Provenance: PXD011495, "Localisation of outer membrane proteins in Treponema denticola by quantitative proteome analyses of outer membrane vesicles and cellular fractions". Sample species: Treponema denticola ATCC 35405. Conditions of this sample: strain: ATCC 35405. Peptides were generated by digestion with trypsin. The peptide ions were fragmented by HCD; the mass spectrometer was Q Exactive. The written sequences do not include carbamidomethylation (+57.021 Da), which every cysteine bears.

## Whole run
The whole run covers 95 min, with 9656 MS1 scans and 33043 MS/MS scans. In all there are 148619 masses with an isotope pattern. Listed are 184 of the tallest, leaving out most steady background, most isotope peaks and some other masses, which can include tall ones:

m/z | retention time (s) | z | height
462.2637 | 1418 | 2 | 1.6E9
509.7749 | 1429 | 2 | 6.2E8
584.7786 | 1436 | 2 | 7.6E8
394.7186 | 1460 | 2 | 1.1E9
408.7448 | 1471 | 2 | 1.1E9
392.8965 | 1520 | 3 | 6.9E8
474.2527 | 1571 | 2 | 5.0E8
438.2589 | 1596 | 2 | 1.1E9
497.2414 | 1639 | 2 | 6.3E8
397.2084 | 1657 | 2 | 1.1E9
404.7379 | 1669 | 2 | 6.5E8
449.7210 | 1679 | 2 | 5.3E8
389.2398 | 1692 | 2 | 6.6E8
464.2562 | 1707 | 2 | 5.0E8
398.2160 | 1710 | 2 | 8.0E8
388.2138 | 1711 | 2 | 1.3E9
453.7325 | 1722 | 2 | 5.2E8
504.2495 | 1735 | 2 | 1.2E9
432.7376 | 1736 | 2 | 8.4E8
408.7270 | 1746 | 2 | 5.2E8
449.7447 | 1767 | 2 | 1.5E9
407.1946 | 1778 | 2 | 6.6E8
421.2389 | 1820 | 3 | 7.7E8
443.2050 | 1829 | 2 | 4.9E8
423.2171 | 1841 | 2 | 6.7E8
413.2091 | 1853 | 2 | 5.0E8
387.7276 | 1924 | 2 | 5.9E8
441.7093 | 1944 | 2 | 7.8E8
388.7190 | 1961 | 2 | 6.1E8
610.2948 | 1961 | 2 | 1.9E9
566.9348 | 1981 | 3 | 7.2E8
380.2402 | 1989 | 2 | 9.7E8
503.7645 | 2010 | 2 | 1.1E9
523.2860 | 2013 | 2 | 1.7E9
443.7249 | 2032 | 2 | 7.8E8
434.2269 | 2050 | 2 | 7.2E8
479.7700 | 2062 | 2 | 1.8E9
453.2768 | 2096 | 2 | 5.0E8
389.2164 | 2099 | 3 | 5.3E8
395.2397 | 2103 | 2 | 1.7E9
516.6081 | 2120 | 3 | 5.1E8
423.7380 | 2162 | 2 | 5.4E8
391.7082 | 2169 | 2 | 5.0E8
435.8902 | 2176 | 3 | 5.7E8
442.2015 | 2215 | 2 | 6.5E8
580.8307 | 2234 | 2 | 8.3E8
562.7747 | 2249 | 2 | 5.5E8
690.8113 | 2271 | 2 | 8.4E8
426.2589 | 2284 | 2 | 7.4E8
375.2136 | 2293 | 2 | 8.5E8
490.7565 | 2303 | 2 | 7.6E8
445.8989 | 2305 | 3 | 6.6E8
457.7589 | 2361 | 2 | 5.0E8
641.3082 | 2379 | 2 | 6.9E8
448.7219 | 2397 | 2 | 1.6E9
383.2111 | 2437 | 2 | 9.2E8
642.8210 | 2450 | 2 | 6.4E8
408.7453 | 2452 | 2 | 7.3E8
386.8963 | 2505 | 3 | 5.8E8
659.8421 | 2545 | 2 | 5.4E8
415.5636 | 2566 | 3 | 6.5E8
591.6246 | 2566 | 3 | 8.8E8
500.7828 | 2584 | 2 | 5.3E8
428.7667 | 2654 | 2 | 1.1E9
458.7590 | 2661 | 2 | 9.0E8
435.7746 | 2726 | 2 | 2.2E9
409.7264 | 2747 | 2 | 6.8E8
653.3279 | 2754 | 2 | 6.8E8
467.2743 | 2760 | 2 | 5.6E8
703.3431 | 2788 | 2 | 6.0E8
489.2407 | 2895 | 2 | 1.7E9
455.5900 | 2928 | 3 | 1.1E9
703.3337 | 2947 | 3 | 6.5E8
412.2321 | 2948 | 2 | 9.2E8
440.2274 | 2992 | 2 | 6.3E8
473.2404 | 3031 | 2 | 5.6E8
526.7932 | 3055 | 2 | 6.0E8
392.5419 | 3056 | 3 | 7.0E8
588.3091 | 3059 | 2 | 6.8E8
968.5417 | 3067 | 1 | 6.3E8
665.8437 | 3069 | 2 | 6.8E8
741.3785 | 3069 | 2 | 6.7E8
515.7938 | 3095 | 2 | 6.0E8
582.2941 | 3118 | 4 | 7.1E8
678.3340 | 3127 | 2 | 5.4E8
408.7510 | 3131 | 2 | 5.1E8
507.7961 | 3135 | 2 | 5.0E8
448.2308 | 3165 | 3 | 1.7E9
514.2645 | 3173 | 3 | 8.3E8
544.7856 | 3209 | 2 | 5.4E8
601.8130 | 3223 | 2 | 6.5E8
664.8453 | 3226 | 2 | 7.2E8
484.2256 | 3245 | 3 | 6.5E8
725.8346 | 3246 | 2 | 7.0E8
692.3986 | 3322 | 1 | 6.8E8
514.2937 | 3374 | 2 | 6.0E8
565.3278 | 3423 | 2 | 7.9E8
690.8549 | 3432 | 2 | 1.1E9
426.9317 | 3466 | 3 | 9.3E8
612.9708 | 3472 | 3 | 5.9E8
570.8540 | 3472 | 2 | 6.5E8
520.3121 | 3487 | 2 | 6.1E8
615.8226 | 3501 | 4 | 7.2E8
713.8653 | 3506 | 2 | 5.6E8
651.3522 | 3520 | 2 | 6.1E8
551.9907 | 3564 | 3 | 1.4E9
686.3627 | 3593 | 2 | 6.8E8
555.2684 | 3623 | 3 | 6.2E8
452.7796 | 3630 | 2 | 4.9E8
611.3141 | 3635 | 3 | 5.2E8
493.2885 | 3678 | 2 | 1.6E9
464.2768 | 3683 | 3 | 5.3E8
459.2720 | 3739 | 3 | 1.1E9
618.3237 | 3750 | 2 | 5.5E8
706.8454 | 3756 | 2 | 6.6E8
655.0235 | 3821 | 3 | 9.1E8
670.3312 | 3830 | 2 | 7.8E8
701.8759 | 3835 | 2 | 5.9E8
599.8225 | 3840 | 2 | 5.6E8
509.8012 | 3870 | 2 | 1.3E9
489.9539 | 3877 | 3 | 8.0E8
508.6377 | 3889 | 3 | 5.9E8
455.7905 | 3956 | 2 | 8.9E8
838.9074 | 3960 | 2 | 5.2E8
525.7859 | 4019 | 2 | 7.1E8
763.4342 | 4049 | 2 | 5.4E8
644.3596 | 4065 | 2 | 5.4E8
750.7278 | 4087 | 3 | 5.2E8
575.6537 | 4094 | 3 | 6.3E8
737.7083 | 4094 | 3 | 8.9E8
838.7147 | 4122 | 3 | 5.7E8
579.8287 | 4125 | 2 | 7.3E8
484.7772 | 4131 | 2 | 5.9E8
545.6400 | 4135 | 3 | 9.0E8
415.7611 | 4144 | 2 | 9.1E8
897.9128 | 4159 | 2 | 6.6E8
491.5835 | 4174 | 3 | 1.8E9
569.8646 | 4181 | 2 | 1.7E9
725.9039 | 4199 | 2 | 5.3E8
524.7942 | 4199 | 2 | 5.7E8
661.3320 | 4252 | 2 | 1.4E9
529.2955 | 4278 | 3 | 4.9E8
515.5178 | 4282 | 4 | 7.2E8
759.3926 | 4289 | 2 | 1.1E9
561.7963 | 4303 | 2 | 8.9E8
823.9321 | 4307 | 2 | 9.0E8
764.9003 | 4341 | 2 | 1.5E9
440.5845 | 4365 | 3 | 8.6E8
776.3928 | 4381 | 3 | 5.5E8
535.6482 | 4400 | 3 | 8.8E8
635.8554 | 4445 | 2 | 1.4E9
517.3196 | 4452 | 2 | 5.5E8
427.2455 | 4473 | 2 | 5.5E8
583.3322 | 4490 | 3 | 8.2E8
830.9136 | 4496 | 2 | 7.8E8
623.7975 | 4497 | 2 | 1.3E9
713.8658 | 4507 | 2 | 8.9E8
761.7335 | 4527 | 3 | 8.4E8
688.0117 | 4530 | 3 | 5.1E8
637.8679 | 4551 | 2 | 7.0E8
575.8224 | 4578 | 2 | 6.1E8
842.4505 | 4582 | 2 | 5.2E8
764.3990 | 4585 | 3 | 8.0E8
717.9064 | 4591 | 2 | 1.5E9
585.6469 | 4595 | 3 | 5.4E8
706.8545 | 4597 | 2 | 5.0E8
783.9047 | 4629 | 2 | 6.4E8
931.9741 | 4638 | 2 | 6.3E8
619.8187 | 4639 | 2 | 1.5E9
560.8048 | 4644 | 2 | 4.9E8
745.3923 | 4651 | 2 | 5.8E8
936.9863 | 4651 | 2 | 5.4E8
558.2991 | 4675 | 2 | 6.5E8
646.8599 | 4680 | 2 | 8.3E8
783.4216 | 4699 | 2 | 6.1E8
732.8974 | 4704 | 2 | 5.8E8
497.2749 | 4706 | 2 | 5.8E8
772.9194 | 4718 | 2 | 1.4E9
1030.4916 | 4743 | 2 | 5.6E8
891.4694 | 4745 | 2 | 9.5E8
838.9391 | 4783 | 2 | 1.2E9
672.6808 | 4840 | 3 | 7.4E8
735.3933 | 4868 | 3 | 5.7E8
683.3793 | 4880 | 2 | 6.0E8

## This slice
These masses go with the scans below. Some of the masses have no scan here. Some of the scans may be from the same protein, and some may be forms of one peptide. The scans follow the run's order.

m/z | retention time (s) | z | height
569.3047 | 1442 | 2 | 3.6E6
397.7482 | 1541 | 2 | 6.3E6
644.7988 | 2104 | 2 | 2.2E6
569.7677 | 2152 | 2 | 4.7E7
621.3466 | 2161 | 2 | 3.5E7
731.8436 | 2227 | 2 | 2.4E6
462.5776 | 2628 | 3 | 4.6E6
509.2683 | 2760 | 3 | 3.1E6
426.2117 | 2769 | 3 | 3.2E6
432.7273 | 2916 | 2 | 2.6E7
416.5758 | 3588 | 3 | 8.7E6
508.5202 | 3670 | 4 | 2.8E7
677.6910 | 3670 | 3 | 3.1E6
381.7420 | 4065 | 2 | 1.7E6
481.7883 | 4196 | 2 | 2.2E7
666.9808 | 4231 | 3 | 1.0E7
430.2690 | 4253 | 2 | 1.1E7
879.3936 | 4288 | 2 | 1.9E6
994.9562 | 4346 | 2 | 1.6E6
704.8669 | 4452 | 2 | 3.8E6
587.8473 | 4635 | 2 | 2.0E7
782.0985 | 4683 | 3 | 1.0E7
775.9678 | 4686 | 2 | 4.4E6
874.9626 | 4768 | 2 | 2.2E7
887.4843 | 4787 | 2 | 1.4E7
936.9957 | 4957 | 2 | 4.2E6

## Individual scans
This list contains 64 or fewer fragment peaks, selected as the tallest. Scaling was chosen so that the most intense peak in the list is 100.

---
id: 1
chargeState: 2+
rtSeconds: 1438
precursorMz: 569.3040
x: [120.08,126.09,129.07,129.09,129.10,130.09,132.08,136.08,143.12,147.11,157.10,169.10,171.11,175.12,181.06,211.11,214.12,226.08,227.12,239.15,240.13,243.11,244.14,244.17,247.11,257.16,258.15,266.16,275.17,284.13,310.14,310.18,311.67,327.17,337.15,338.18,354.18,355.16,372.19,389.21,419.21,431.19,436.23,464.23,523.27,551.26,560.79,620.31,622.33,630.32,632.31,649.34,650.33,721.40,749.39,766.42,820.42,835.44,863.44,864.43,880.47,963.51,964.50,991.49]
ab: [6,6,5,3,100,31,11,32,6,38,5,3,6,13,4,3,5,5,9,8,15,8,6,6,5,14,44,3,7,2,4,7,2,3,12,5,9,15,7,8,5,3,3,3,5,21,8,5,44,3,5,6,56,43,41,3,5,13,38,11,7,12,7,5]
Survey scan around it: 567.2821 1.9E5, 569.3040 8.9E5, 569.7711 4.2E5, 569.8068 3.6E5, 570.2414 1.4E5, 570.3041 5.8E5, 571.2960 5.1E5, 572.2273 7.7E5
Potential peptides:
1. SRGYSVVNQK 99%
Interpreted peaks:
129.10,y1-H2O
130.09,y1-NH3
136.08,imm. Y
147.11,y1
214.12,int(VN)
227.12,b2-NH3
243.11,int(NQ)
244.14,b2
257.16,y2-H2O
258.15,y2-NH3
275.17,y2
284.13,b3-NH3
372.19,y3-NH3
389.21,y3
436.23,a4
464.23,b4
523.27,a5
551.26,b5
560.79,parent-NH3++
622.33,a6
632.31,b6-H2O
650.33,b6
721.40,a7
749.39,b7
820.42,y7-NH3
835.44,a8
863.44,b8
963.51,a9
991.49,b9

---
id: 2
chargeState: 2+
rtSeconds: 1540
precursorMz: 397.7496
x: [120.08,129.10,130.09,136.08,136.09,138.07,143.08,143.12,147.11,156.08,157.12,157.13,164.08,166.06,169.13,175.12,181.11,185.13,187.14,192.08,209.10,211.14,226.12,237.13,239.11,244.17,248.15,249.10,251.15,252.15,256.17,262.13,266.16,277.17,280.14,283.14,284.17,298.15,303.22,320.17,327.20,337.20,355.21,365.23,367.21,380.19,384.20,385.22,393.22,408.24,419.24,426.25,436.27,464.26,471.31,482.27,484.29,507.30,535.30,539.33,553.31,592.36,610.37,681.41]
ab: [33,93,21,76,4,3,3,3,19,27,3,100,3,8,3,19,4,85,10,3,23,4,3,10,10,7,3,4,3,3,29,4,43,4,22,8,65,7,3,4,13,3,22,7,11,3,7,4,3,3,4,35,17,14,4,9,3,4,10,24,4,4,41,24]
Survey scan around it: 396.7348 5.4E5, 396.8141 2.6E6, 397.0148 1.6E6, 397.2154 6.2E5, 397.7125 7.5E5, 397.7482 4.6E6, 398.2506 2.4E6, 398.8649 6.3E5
Potential peptides:
1. LAALAAHK 99%
Interpreted peaks:
129.10,y1-H2O
130.09,y1-NH3
143.08,int(AA)
147.11,y1
157.13,a2
181.11,int(AH-CO)
185.13,b2
209.10,int(AH)
256.17,b3
266.16,y2-H2O
280.14,int(AAH)
284.17,y2
327.20,int(AALA)
355.21,y3
393.22,int(LAAH)
408.24,y4-H2O
426.25,y4
539.33,y5
610.37,y6
681.41,y7

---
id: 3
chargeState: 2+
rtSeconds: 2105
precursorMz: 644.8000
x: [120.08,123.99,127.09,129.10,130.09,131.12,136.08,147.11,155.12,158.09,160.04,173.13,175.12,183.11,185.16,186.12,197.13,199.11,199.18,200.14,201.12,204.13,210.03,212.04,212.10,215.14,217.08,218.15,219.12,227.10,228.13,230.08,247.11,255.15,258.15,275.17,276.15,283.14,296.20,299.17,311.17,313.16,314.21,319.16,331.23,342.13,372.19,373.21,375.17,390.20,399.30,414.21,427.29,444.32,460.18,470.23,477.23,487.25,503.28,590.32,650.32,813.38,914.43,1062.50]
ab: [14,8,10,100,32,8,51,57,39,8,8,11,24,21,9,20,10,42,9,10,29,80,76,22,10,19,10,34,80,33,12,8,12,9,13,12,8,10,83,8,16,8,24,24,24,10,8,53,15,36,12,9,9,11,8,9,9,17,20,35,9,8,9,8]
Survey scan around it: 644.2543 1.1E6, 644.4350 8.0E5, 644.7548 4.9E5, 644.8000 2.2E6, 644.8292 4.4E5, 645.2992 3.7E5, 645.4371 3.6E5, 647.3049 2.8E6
Potential peptides:
1. M(+15.99)VQTYYNPEK 99%
Interpreted peaks:
129.10,y1-H2O
130.09,y1-NH3
136.08,imm. Y
147.11,y1
183.11,b2-CH4SO
219.12,a2
247.11,b2
258.15,y2-H2O
276.15,y2
311.17,b3-CH4SO
373.21,y3
375.17,b3
470.23,y4-NH3
487.25,y4
650.32,y5
813.38,y6
914.43,y7

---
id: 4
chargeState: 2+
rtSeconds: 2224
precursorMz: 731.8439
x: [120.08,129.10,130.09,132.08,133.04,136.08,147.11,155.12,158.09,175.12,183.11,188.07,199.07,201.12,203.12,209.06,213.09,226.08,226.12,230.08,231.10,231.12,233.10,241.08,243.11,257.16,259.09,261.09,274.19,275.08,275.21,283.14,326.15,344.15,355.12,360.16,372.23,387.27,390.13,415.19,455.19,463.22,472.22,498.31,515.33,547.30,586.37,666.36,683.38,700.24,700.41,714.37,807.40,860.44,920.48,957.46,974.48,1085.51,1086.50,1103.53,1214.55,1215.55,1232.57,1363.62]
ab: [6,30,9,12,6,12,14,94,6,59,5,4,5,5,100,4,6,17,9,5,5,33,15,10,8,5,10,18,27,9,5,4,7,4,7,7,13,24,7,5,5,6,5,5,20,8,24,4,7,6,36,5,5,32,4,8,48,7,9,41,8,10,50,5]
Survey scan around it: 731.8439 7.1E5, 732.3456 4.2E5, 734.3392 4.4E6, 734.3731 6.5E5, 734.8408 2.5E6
Potential peptides:
1. VMEENCNAQIVR 99%
Interpreted peaks:
133.04,imm. C(cam)
158.09,y1-NH3
175.12,y1
203.12,a2
231.10,int(EE-CO)
231.12,b2
233.10,int(ME-CO)
241.08,int(EE-H2O)
257.16,y2-NH3
259.09,int(EE)
261.09,int(ME)
274.19,y2
275.08,int(NC)
360.16,b3
387.27,y3
390.13,int(MEE)
498.31,y4-NH3
515.33,y4
586.37,y5
683.38,y6-NH3
700.41,y6
860.44,y7
957.46,y8-NH3
974.48,y8
1085.51,y9-H2O
1086.50,y9-NH3
1103.53,y9
1214.55,y10-H2O
1215.55,y10-NH3
1232.57,y10
1363.62,y11

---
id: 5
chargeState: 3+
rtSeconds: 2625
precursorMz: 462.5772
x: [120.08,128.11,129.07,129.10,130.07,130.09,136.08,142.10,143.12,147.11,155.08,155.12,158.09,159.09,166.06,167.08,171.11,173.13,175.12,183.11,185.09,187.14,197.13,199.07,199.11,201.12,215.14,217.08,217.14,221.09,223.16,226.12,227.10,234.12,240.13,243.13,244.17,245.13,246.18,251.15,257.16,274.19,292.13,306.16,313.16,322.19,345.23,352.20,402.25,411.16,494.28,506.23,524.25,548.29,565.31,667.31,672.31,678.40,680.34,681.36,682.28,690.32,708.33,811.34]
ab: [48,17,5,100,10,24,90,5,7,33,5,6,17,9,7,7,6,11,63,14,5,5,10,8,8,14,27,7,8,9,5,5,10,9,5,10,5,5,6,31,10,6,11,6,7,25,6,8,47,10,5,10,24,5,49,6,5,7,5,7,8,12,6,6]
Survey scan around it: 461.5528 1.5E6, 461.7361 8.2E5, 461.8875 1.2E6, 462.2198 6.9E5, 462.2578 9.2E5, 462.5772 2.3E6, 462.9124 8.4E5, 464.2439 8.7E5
Potential peptides:
1. LHTGDPSIYGAVR 99%
Interpreted peaks:
129.07,int(GA)
136.08,imm. Y
143.12,int(AV-CO)
158.09,y1-NH3
167.08,int(PS-H2O)
171.11,int(AV)
173.13,int(SI-CO)
175.12,y1
183.11,int(SI-H2O)
185.09,int(PS)
201.12,int(SI)
221.09,int(YG)
223.16,a2
251.15,b2
257.16,y2-NH3
274.19,y2
292.13,int(YGA)
345.23,y3
352.20,b3
402.25,y4
411.16,int(HTGD)
506.23,b5-H2O
524.25,b5
548.29,y5-NH3
565.31,y5
678.40,y6
680.34,a7
690.32,b7-H2O
708.33,b7

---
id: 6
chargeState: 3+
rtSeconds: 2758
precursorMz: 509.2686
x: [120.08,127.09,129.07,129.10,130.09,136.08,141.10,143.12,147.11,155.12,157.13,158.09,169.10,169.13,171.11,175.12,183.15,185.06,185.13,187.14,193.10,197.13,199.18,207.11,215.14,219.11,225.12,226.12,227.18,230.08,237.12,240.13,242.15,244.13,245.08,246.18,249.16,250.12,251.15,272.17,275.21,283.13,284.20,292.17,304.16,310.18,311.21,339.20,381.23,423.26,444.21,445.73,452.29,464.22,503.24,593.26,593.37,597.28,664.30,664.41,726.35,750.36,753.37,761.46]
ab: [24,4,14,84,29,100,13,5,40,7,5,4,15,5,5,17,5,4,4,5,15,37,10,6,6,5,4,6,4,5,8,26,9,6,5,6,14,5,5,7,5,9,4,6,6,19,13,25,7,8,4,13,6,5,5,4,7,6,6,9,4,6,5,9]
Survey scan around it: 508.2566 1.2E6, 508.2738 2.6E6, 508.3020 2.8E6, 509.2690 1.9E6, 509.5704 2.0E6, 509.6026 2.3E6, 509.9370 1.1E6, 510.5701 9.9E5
Potential peptides:
1. GYKDEATPAAVIYK 99%
Interpreted peaks:
129.10,y1-H2O
130.09,y1-NH3
136.08,imm. Y
147.11,y1
193.10,a2
240.13,int(PAA)
242.15,int(AAV)
284.20,int(AVI)
292.17,y2-H2O
310.18,y2
339.20,int(PAAV)
381.23,y7++
423.26,y3
444.21,int(KDEA)
452.29,int(PAAVI)
464.22,b4
593.26,b5
593.37,y5
664.30,b6
664.41,y6
761.46,y7

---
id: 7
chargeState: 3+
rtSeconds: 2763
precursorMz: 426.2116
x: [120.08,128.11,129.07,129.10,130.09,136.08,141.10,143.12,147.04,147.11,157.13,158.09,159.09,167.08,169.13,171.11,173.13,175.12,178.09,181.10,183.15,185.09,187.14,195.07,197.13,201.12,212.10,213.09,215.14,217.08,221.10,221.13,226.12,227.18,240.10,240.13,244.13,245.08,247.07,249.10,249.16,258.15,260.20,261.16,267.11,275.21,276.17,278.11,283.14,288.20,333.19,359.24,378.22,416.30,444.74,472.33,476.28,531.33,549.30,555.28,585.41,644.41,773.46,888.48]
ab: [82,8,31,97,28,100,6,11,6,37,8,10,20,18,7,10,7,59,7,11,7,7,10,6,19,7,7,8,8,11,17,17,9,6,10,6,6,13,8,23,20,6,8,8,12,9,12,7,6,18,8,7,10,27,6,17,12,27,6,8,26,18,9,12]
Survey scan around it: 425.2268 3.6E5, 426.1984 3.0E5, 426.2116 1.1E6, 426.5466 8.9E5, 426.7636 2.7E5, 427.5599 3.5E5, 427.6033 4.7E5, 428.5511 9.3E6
Potential peptides:
1. EQMDELDKLR 99%
Interpreted peaks:
158.09,y1-NH3
175.12,y1
240.10,b2-H2O
288.20,y2
378.22,y6-H2O++
416.30,y3
444.74,y7++
531.33,y4
644.41,y5
773.46,y6
888.48,y7

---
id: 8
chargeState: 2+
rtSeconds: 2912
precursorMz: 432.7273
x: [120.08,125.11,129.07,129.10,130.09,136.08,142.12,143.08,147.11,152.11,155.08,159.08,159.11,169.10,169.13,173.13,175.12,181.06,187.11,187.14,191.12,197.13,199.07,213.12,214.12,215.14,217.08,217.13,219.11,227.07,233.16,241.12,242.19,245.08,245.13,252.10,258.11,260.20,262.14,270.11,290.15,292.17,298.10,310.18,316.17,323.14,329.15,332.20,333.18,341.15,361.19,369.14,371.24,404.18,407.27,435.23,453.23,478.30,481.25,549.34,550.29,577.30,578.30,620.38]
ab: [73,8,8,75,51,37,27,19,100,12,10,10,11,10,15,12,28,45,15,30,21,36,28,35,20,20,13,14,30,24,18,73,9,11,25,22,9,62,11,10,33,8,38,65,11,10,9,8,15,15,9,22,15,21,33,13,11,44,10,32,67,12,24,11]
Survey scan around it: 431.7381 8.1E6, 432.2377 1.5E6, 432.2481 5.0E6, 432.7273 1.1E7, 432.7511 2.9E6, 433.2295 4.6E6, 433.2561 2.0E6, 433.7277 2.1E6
Potential peptides:
1. EDAAAFLK 95%
Interpreted peaks:
120.08,imm. F
129.10,y1-H2O
130.09,y1-NH3
147.11,y1
214.12,int(AAA)
217.08,a2
227.07,b2-H2O
242.19,y2-H2O
245.08,b2
258.11,int(DAA)
260.20,y2
290.15,int(AAF)
298.10,b3-H2O
329.15,int(DAAA)
332.20,int(AFL)
361.19,int(AAAF)
369.14,b4-H2O
407.27,y3
478.30,y4
549.34,y5
620.38,y6

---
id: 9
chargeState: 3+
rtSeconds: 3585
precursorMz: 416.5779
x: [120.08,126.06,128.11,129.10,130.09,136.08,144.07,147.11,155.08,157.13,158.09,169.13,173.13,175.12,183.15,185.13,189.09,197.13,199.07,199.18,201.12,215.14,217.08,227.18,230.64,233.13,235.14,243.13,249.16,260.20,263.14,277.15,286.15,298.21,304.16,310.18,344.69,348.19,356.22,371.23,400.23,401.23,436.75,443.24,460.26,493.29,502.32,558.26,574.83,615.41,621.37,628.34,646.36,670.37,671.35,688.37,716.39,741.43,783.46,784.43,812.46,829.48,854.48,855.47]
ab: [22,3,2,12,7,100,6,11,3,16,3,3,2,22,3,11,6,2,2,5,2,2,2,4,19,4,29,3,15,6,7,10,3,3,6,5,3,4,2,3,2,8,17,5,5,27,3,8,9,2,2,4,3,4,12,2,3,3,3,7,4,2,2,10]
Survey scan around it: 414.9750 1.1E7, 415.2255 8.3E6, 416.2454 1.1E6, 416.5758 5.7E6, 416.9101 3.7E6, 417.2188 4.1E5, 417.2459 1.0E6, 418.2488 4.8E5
Potential peptides:
1. VYLAILDRER 90%
Interpreted peaks:
136.08,imm. Y
157.13,int(LA-CO)
158.09,y1-NH3
175.12,y1
185.13,int(LA)
199.18,int(IL-CO)
227.18,int(IL)
230.64,y3++
235.14,a2
249.16,int(YL-CO)
263.14,b2
277.15,int(YL)
286.15,y2-H2O
298.21,int(LAI)
304.16,y2
344.69,y5++
348.19,int(YLA)
401.23,y6++
436.75,y7++
443.24,y3-NH3
460.26,y3
493.29,y8++
558.26,y4-NH3
574.83,y9++
670.37,y5-H2O
671.35,y5-NH3
688.37,y5
784.43,y6-NH3
854.48,y7-H2O
855.47,y7-NH3

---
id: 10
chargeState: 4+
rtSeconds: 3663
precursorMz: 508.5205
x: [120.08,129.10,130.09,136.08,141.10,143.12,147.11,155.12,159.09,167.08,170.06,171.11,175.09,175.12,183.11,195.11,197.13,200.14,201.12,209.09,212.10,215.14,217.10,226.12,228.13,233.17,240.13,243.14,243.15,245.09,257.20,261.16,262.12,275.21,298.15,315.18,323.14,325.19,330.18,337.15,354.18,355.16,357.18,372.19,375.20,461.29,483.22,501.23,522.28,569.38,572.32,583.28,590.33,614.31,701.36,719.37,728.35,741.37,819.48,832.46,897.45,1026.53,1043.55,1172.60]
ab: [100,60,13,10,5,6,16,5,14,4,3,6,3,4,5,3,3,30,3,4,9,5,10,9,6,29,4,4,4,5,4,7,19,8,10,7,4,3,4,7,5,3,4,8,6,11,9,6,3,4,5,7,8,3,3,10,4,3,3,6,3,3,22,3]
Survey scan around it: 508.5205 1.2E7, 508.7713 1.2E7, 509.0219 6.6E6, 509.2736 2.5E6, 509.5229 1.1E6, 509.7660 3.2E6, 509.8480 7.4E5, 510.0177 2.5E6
Potential peptides:
1. LFNIENKEPNLEEWKK 99%
Interpreted peaks:
120.08,imm. F
129.10,y1-H2O
130.09,y1-NH3
147.11,y1
159.09,imm. W
200.14,int(NI-CO)
212.10,int(PN)
215.14,int(IE-CO)
228.13,int(NI)
233.17,a2
243.14,int(IE)
243.15,int(NK)
257.20,y2-H2O
261.16,b2
262.12,int(FN)
275.21,y2
315.18,int(WK)
325.19,int(PNL)
354.18,int(ENK-H2O)
357.18,int(NIE)
372.19,int(ENK)
375.20,b3
461.29,y3
501.23,int(ENKE)
522.28,y8++
572.32,y4-H2O
583.28,int(PNLEE)
590.33,y4
701.36,y5-H2O
719.37,y5
832.46,y6
1026.53,y8-NH3
1043.55,y8
1172.60,y9

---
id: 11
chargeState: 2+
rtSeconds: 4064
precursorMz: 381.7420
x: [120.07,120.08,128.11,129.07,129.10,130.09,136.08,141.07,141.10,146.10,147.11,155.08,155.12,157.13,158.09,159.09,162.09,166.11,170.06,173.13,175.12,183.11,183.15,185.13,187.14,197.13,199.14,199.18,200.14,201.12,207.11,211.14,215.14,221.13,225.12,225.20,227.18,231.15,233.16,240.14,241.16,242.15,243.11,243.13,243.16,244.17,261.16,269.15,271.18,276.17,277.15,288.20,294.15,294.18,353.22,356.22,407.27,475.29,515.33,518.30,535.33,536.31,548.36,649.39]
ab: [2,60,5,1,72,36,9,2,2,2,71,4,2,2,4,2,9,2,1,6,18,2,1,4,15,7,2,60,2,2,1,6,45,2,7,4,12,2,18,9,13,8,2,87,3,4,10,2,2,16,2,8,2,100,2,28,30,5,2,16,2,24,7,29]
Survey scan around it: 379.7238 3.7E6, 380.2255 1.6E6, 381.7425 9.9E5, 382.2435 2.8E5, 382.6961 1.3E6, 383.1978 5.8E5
Potential peptides: none found

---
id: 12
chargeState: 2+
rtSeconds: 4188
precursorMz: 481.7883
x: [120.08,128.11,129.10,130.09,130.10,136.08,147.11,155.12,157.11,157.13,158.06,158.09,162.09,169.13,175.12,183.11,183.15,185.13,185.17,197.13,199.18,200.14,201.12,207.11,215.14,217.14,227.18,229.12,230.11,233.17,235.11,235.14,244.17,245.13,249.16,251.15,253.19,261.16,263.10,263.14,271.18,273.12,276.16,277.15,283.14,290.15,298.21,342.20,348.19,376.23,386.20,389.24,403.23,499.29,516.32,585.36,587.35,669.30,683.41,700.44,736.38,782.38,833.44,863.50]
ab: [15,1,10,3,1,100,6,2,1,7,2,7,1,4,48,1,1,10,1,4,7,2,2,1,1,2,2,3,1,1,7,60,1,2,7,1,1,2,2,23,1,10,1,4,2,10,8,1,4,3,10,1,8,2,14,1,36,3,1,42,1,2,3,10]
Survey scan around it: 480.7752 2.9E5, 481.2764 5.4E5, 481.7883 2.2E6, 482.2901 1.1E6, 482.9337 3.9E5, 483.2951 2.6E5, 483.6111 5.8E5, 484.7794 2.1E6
Against scan 9, the neutral mass is about 285.15 Da lighter. The peaks in common include scan 9's b2 and y1. Moved by the same mass: that scan's y5 to 403.23 (y3 here).
Potential peptides:
1. VYLAILDR 99%
Interpreted peaks:
136.08,imm. Y
157.11,y1-H2O
157.13,int(LA-CO)
158.09,y1-NH3
175.12,y1
185.13,int(LA)
199.18,int(IL-CO)
201.12,int(LD-CO)
227.18,int(IL)
229.12,int(LD)
235.14,a2
245.13,b2-H2O
249.16,int(YL-CO)
263.14,b2
273.12,y2-NH3
277.15,int(YL)
290.15,y2
298.21,int(LAI)
342.20,int(ILD)
348.19,int(YLA)
376.23,b3
386.20,y3-NH3
403.23,y3
499.29,y4-NH3
516.32,y4
587.35,y5
683.41,y6-NH3
700.44,y6
863.50,y7

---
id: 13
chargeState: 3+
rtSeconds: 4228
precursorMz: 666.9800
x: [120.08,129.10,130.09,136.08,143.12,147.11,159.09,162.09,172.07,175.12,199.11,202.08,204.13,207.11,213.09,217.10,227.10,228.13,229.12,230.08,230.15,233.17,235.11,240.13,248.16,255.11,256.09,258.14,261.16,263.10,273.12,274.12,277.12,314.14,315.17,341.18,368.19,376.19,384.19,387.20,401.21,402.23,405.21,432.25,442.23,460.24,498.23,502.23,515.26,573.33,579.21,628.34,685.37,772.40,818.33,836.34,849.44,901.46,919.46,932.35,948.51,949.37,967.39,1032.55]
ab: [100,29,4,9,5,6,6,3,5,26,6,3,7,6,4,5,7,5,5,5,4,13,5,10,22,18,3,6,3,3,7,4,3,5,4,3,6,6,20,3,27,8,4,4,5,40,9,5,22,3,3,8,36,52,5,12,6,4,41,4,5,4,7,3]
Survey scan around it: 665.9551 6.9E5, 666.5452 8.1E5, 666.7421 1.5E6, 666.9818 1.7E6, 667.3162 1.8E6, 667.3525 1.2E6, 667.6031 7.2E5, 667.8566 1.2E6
Potential peptides:
1. EKFDNSDMIFSGLNPER 99%
Interpreted peaks:
120.08,imm. F
175.12,y1
199.11,int(PE-CO)
202.08,int(NS)
207.11,int(FS-CO)
217.10,int(FS-H2O)
227.10,int(PE)
228.13,int(LN)
230.08,int(DN)
230.15,a2
233.17,int(IF-CO)
235.11,int(FS)
240.13,b2-H2O
258.14,b2
261.16,int(IF)
263.10,int(FD)
384.19,y3-NH3
387.20,b3-H2O
401.21,y3
405.21,b3
460.24,y8++
498.23,y4-NH3
502.23,b4-H2O
515.26,y4
628.34,y5
685.37,y6
772.40,y7
818.33,b7-H2O
836.34,b7
919.46,y8
949.37,b8-H2O
967.39,b8
1032.55,y9

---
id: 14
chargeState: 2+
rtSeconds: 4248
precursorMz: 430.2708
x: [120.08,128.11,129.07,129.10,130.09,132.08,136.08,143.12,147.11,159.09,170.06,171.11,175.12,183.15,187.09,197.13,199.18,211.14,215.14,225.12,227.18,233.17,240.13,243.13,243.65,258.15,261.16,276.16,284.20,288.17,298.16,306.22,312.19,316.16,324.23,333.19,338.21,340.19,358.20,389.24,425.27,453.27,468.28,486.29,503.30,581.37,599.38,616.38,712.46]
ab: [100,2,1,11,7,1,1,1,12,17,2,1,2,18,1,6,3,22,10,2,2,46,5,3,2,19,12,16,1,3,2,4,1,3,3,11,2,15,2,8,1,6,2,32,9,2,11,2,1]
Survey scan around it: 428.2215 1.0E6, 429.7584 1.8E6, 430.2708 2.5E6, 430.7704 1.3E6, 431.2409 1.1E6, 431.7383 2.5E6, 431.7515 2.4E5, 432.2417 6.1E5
Potential peptides:
1. FLLPLEK 99%
Interpreted peaks:
120.08,imm. F
129.10,y1-H2O
130.09,y1-NH3
147.11,y1
183.15,int(LP-CO)
199.18,int(LL-CO)
211.14,int(LP)
215.14,int(LE-CO)
225.12,int(LE-H2O)
227.18,int(LL)
233.17,a2
243.13,int(LE)
243.65,y4++
258.15,y2-H2O
261.16,b2
276.16,y2
324.23,int(LLP)
340.19,int(PLE)
389.24,y3
453.27,int(LPLE)
468.28,y4-H2O
486.29,y4
581.37,y5-H2O
599.38,y5
712.46,y6

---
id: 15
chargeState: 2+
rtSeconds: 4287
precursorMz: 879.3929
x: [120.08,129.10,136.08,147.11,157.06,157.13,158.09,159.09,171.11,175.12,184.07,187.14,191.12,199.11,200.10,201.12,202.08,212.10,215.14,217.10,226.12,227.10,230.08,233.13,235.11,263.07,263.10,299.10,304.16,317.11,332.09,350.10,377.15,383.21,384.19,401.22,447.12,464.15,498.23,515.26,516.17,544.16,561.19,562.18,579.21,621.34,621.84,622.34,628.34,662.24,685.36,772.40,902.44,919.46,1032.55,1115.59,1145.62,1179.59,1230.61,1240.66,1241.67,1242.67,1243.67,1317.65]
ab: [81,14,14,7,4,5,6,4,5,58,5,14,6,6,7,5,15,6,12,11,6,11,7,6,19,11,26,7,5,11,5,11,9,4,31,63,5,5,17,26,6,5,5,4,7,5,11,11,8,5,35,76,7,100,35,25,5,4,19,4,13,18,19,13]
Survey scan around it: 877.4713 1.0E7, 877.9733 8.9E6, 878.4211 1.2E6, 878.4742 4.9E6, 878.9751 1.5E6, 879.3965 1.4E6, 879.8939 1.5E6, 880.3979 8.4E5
Against scan 13, this peptide measures about 241.15 Da lighter. Shared peaks include that scan's y1, y3, y4, y5, y6, y7, y8 and y9.
Potential peptides:
1. FDNSDM(+15.99)IFSGLNPER 99%
Interpreted peaks:
120.08,imm. F
158.09,y1-NH3
171.11,int(GL)
175.12,y1
184.07,int(NS-H2O)
199.11,int(PE-CO)
202.08,int(NS)
212.10,int(NP)
227.10,int(PE)
230.08,int(DN)
235.11,a2
263.07,int(DM(+15.99))
263.10,b2
299.10,int(DNS-H2O)
304.16,y2
317.11,int(DNS)
332.09,int(SDM(+15.99)-H2O)
350.10,int(SDM(+15.99))
377.15,b3
383.21,y3-H2O
384.19,y3-NH3
401.22,y3
464.15,int(NSDM(+15.99))
498.23,y4-NH3
515.26,y4
561.19,b5-H2O
562.18,b5-NH3
579.21,b5
628.34,y5
662.24,b6-CH4SO
685.36,y6
772.40,y7
902.44,y8-NH3
919.46,y8
1032.55,y9
1115.59,y10-CH4SO
1179.59,y10
1230.61,y11-CH4SO
1317.65,y12-CH4SO

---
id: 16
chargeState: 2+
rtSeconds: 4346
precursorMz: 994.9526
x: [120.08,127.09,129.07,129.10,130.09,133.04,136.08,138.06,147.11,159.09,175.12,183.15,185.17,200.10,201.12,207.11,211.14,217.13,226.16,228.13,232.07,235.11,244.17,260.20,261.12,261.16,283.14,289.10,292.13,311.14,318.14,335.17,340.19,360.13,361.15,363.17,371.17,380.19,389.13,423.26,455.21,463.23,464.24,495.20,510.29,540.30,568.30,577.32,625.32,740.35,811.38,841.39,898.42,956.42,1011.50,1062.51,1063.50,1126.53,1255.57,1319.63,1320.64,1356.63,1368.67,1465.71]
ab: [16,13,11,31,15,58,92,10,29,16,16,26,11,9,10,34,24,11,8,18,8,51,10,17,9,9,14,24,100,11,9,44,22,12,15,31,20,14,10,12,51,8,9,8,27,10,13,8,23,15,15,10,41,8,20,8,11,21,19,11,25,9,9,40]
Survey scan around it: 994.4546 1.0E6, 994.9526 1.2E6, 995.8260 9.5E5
Potential peptides:
1. YAGACPLEDISADDSYIK with an M+1 precursor 99%
Interpreted peaks:
129.07,int(AG)
129.10,y1-H2O
130.09,y1-NH3
133.04,imm. C(cam)
136.08,imm. Y
147.11,y1
183.15,int(PL-CO)
200.10,int(AGA)
201.12,int(IS)
207.11,a2
211.14,int(PL)
232.07,int(AC)
235.11,b2
260.20,y2
289.10,int(GAC)
292.13,b3
335.17,a4
340.19,int(PLE)
360.13,int(AGAC)
363.17,b4
371.17,int(CPL)
389.13,int(SADD)
423.26,y3
455.21,int(PLED)
510.29,y4
568.30,int(PLEDI)
625.32,y5
740.35,y6
811.38,y7
898.42,y8
1011.50,y9
1126.53,y10
1255.57,y11
1368.67,y12
1465.71,y13

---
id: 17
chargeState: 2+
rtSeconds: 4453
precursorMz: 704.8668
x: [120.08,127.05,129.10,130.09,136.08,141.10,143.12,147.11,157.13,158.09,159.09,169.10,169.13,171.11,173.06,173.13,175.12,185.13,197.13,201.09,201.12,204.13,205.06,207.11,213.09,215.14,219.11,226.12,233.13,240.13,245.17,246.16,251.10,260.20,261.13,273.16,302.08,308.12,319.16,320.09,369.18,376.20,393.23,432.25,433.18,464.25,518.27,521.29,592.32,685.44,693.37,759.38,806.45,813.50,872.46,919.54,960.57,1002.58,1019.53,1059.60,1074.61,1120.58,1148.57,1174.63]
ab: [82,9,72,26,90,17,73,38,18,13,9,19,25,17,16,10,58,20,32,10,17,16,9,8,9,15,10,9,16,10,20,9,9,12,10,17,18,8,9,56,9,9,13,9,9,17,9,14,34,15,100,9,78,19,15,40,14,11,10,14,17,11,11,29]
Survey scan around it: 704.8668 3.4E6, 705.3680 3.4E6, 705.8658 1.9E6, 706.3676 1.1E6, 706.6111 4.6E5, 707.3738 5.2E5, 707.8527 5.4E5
Potential peptides:
1. GIN(+0.98)GM(+15.99)LLTAQFAR 98%
Interpreted peaks:
120.08,imm. F
143.12,a2
158.09,y1-NH3
171.11,b2
175.12,y1
246.16,y2
320.09,int(N(+0.98)GM(+15.99))
376.20,y3-NH3
393.23,y3
433.18,int(IN(+0.98)GM(+15.99))
521.29,y4
592.32,y5
693.37,y6
806.45,y7
919.54,y8
1002.58,y9-CH4SO
1059.60,y10-CH4SO
1174.63,y11-CH4SO

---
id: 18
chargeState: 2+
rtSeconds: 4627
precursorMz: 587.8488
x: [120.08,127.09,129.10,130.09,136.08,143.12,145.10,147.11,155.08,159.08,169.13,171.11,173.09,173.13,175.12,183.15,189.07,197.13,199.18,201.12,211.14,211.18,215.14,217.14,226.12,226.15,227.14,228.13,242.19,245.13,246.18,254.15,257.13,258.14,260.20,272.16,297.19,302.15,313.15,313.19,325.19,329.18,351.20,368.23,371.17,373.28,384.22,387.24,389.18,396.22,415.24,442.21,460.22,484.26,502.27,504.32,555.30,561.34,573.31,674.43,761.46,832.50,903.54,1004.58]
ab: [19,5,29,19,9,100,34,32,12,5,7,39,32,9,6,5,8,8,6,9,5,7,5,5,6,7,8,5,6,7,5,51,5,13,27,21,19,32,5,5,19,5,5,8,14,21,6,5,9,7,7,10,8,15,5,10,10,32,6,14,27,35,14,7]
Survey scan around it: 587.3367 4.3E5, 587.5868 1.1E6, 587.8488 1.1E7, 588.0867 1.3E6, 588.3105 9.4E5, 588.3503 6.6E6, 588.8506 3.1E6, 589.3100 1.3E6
Potential peptides:
1. GLTAASIGMLLK 99%
Interpreted peaks:
129.10,y1-H2O
130.09,y1-NH3
143.12,a2
145.10,int(TA-CO)
147.11,y1
155.08,int(TA-H2O)
159.08,int(AS)
171.11,b2
173.09,int(TA)
173.13,int(SI-CO)
189.07,int(GM)
197.13,int(LT-H2O)
201.12,int(SI)
215.14,int(LT)
217.14,int(ML-CO)
242.19,y2-H2O
245.13,int(ML)
254.15,b3-H2O
258.14,int(SIG)
260.20,y2
272.16,b3
302.15,int(IGM)
325.19,b4-H2O
329.18,int(ASIG)
373.28,y3
389.18,int(SIGM)
396.22,b5-H2O
415.24,int(IGML)
504.32,y4
561.34,y5
674.43,y6
761.46,y7
832.50,y8
903.54,y9
1004.58,y10

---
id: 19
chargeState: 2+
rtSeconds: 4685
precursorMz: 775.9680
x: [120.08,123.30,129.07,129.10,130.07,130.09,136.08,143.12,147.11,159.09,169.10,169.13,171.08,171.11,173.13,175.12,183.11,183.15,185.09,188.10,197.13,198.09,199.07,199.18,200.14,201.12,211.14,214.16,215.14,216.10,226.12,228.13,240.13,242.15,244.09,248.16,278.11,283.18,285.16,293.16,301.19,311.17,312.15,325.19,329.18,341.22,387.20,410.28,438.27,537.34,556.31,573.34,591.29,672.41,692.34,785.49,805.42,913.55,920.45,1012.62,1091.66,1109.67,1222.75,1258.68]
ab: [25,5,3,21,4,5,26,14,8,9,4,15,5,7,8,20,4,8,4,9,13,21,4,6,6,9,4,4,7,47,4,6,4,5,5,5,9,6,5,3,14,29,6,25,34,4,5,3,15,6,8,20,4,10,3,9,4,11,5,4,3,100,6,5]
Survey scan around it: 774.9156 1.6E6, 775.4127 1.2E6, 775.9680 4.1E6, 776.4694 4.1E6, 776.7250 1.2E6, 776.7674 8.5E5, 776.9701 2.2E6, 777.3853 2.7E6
Potential peptides:
1. NTLIPVQIVPSLTR 99%
Interpreted peaks:
169.13,int(PV-CO)
173.13,int(SL-CO)
175.12,y1
183.11,int(SL-H2O)
183.15,int(IP-CO)
185.09,int(PS)
188.10,a2
197.13,int(PV)
198.09,b2-H2O
199.07,b2-NH3
200.14,int(VQ-CO)
201.12,int(SL)
211.14,int(IP)
214.16,int(QI-CO)
215.14,int(TL)
216.10,b2
228.13,int(VQ)
242.15,int(QI)
301.19,a3
311.17,b3-H2O
312.15,b3-NH3
325.19,int(PVQ)
329.18,b3
341.22,int(VQI)
438.27,int(IPVQ)
537.34,int(PVQIV)
556.31,y5-NH3
573.34,y5
672.41,y6
785.49,y7
913.55,y8
1012.62,y9
1091.66,y10-H2O
1109.67,y10
1222.75,y11

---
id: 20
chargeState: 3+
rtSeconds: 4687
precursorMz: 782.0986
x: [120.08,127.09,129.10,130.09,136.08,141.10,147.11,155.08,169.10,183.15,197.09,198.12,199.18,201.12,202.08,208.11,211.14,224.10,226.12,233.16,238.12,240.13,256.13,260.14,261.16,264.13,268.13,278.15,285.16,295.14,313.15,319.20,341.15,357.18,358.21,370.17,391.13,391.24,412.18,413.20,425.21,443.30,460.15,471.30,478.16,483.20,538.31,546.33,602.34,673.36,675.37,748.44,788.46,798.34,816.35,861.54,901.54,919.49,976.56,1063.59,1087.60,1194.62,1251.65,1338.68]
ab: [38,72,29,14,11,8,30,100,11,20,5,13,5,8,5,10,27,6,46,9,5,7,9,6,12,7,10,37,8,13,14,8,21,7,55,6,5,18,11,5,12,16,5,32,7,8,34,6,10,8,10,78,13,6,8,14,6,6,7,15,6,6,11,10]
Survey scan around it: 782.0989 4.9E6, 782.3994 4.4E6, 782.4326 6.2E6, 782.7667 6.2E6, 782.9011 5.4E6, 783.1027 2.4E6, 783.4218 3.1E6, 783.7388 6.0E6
Potential peptides:
1. EKLSLFSNIPQDAIIENLTAK 90%
Interpreted peaks:
120.08,imm. F
129.10,y1-H2O
130.09,y1-NH3
147.11,y1
201.12,y2-NH3
240.13,b2-H2O
319.20,y3
546.33,y5
675.37,y6
788.46,y7
901.54,y8
919.49,b8
1087.60,y10

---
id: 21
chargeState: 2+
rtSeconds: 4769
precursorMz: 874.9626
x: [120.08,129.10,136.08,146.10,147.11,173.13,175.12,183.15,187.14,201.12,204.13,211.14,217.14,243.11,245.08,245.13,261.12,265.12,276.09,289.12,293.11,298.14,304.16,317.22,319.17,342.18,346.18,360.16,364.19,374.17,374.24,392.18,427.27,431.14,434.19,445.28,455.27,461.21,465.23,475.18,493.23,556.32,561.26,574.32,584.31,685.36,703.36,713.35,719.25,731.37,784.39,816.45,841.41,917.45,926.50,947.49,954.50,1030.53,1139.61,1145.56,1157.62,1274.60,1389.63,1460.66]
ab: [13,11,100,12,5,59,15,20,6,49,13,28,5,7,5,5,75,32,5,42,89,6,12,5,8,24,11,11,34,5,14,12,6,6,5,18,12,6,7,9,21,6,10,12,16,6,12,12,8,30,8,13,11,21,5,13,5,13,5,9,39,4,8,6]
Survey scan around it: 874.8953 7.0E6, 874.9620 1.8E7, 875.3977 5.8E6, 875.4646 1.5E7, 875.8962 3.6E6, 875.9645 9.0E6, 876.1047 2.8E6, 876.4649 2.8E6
Potential peptides:
1. SIYEVPLMLEEAGLGK 99%
Interpreted peaks:
129.10,y1-H2O
136.08,imm. Y
147.11,y1
173.13,a2
183.15,int(PL-CO)
201.12,b2
204.13,y2
211.14,int(PL)
217.14,int(LM-CO)
245.13,int(LM)
265.12,int(YE-CO)
293.11,int(YE)
317.22,y3
342.18,int(PLM)
346.18,b3-H2O
364.19,b3
374.17,int(MLE)
374.24,y4
392.18,int(YEV)
445.28,y5
455.27,int(PLML)
465.23,a4
493.23,b4
556.32,y6-H2O
574.32,y6
584.31,int(PLMLE)
685.36,y7-H2O
703.36,y7
713.35,int(PLMLEE)
816.45,y8
947.49,y9
1139.61,y11-H2O
1157.62,y11

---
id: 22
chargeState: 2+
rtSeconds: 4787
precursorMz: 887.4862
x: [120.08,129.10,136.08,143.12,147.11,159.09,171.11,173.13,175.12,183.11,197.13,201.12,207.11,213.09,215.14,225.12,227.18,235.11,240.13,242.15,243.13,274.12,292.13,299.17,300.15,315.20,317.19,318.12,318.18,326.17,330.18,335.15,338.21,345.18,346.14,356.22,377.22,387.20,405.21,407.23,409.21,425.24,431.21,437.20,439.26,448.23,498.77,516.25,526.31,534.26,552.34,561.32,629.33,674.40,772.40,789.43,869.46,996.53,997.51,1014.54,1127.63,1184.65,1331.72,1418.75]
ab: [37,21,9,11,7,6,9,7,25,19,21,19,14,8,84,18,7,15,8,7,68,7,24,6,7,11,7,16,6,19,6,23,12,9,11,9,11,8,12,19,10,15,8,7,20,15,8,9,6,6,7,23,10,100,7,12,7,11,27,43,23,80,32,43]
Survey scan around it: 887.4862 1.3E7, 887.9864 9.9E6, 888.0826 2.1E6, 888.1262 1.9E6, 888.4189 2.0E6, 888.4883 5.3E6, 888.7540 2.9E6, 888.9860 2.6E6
Potential peptides:
1. ELLSFGIQPDILICR 99%
Interpreted peaks:
120.08,imm. F
143.12,int(GI-CO)
171.11,int(GI)
173.13,int(LS-CO)
175.12,y1
183.11,int(LS-H2O)
201.12,int(LS)
207.11,int(SF-CO)
213.09,int(PD)
215.14,a2
225.12,b2-H2O
227.18,int(LL)
235.11,int(SF)
242.15,int(IQ)
243.13,b2
274.12,int(IC)
292.13,int(SFG)
299.17,int(GIQ)
318.12,y2-NH3
318.18,int(FGI)
326.17,int(PDI)
335.15,y2
338.21,b3-H2O
356.22,b3
387.20,int(LIC)
405.21,int(LSFG)
425.24,b4-H2O
431.21,y3-NH3
439.26,int(PDIL)
448.23,y3
498.77,y8-H2O++
552.34,int(PDILI)
561.32,y4
629.33,b6-H2O
674.40,y5
772.40,y6-NH3
789.43,y6
869.46,y7-NH3
996.53,y8-H2O
997.51,y8-NH3
1014.54,y8
1127.63,y9
1184.65,y10
1331.72,y11
1418.75,y12

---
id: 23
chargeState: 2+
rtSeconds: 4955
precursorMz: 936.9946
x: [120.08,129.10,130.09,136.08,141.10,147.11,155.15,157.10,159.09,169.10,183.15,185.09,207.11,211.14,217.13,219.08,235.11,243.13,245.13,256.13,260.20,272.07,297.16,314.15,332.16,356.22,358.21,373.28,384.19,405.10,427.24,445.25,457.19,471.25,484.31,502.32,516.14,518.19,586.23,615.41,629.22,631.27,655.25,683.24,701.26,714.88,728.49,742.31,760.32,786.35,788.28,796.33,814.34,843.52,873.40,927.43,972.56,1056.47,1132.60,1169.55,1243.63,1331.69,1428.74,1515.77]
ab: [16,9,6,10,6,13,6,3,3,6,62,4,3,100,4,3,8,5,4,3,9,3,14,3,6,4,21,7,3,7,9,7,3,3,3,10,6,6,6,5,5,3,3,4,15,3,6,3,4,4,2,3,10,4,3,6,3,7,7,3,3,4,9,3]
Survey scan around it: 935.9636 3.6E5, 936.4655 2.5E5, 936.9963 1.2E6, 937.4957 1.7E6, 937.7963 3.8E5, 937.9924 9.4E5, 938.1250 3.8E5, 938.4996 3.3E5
Potential peptides: not identified

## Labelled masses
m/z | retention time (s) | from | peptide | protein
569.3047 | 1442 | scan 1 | SRGYSVVNQK | pyrG
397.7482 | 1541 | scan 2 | LAALAAHK | cobM
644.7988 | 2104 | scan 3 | M(+15.99)VQTYYNPEK | pyrG
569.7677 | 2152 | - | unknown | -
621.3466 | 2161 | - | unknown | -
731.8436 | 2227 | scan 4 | VMEENCNAQIVR | cobM
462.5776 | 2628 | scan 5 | LHTGDPSIYGAVR | cobM
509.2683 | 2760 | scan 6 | GYKDEATPAAVIYK | cobM
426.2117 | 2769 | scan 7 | EQMDELDKLR | cobM
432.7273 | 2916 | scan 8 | EDAAAFLK | pyrG
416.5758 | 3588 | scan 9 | VYLAILDRER | pyrG
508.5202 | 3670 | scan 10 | LFNIENKEPNLEEWKK | pyrG
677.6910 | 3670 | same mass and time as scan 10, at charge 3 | LFNIENKEPNLEEWKK | pyrG
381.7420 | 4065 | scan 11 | unknown | -
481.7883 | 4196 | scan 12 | VYLAILDR | pyrG
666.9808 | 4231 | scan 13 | EKFDNSDMIFSGLNPER | pyrG
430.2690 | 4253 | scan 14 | FLLPLEK | Glycosyl transferase, group 2 family protein (Q73LE7)
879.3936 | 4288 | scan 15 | FDNSDM(+15.99)IFSGLNPER | pyrG
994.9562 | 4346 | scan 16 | YAGACPLEDISADDSYIK with an M+1 precursor | Glycosyl transferase, group 2 family protein (Q73LE7)
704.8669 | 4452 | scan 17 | GIN(+0.98)GM(+15.99)LLTAQFAR | pyrG
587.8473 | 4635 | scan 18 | GLTAASIGMLLK | pyrG
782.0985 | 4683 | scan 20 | EKLSLFSNIPQDAIIENLTAK | pyrG
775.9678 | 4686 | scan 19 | NTLIPVQIVPSLTR | Glycosyl transferase, group 2 family protein (Q73LE7)
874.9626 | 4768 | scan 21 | SIYEVPLMLEEAGLGK | pyrG
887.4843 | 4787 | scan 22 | ELLSFGIQPDILICR | pyrG
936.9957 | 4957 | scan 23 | unknown | -

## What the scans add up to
- Scans 1, 3, 8, 9, 10, 12, 13, 15, 17, 18, 20, 21 and 22: 13 peptides of CTP synthase (pyrG, Q73J84). These scans cover residues 19-40, 95-104, 199-213, 224-260, 265-290, 339-346, 361-373 and 472-488 of its 536 residues.
- Scans 2, 4, 5, 6 and 7: 5 peptides of Precorrin-4 C11-methyltransferase (cobM, Q73Q30). These scans cover residues 64-98, 147-154 and 176-189 of its 249 residues.
- Scans 14, 16 and 19: 3 peptides of Glycosyl transferase, group 2 family protein (TDE_1918, Q73LE7). These scans cover residues 81-87, 145-158 and 231-248 of its 317 residues.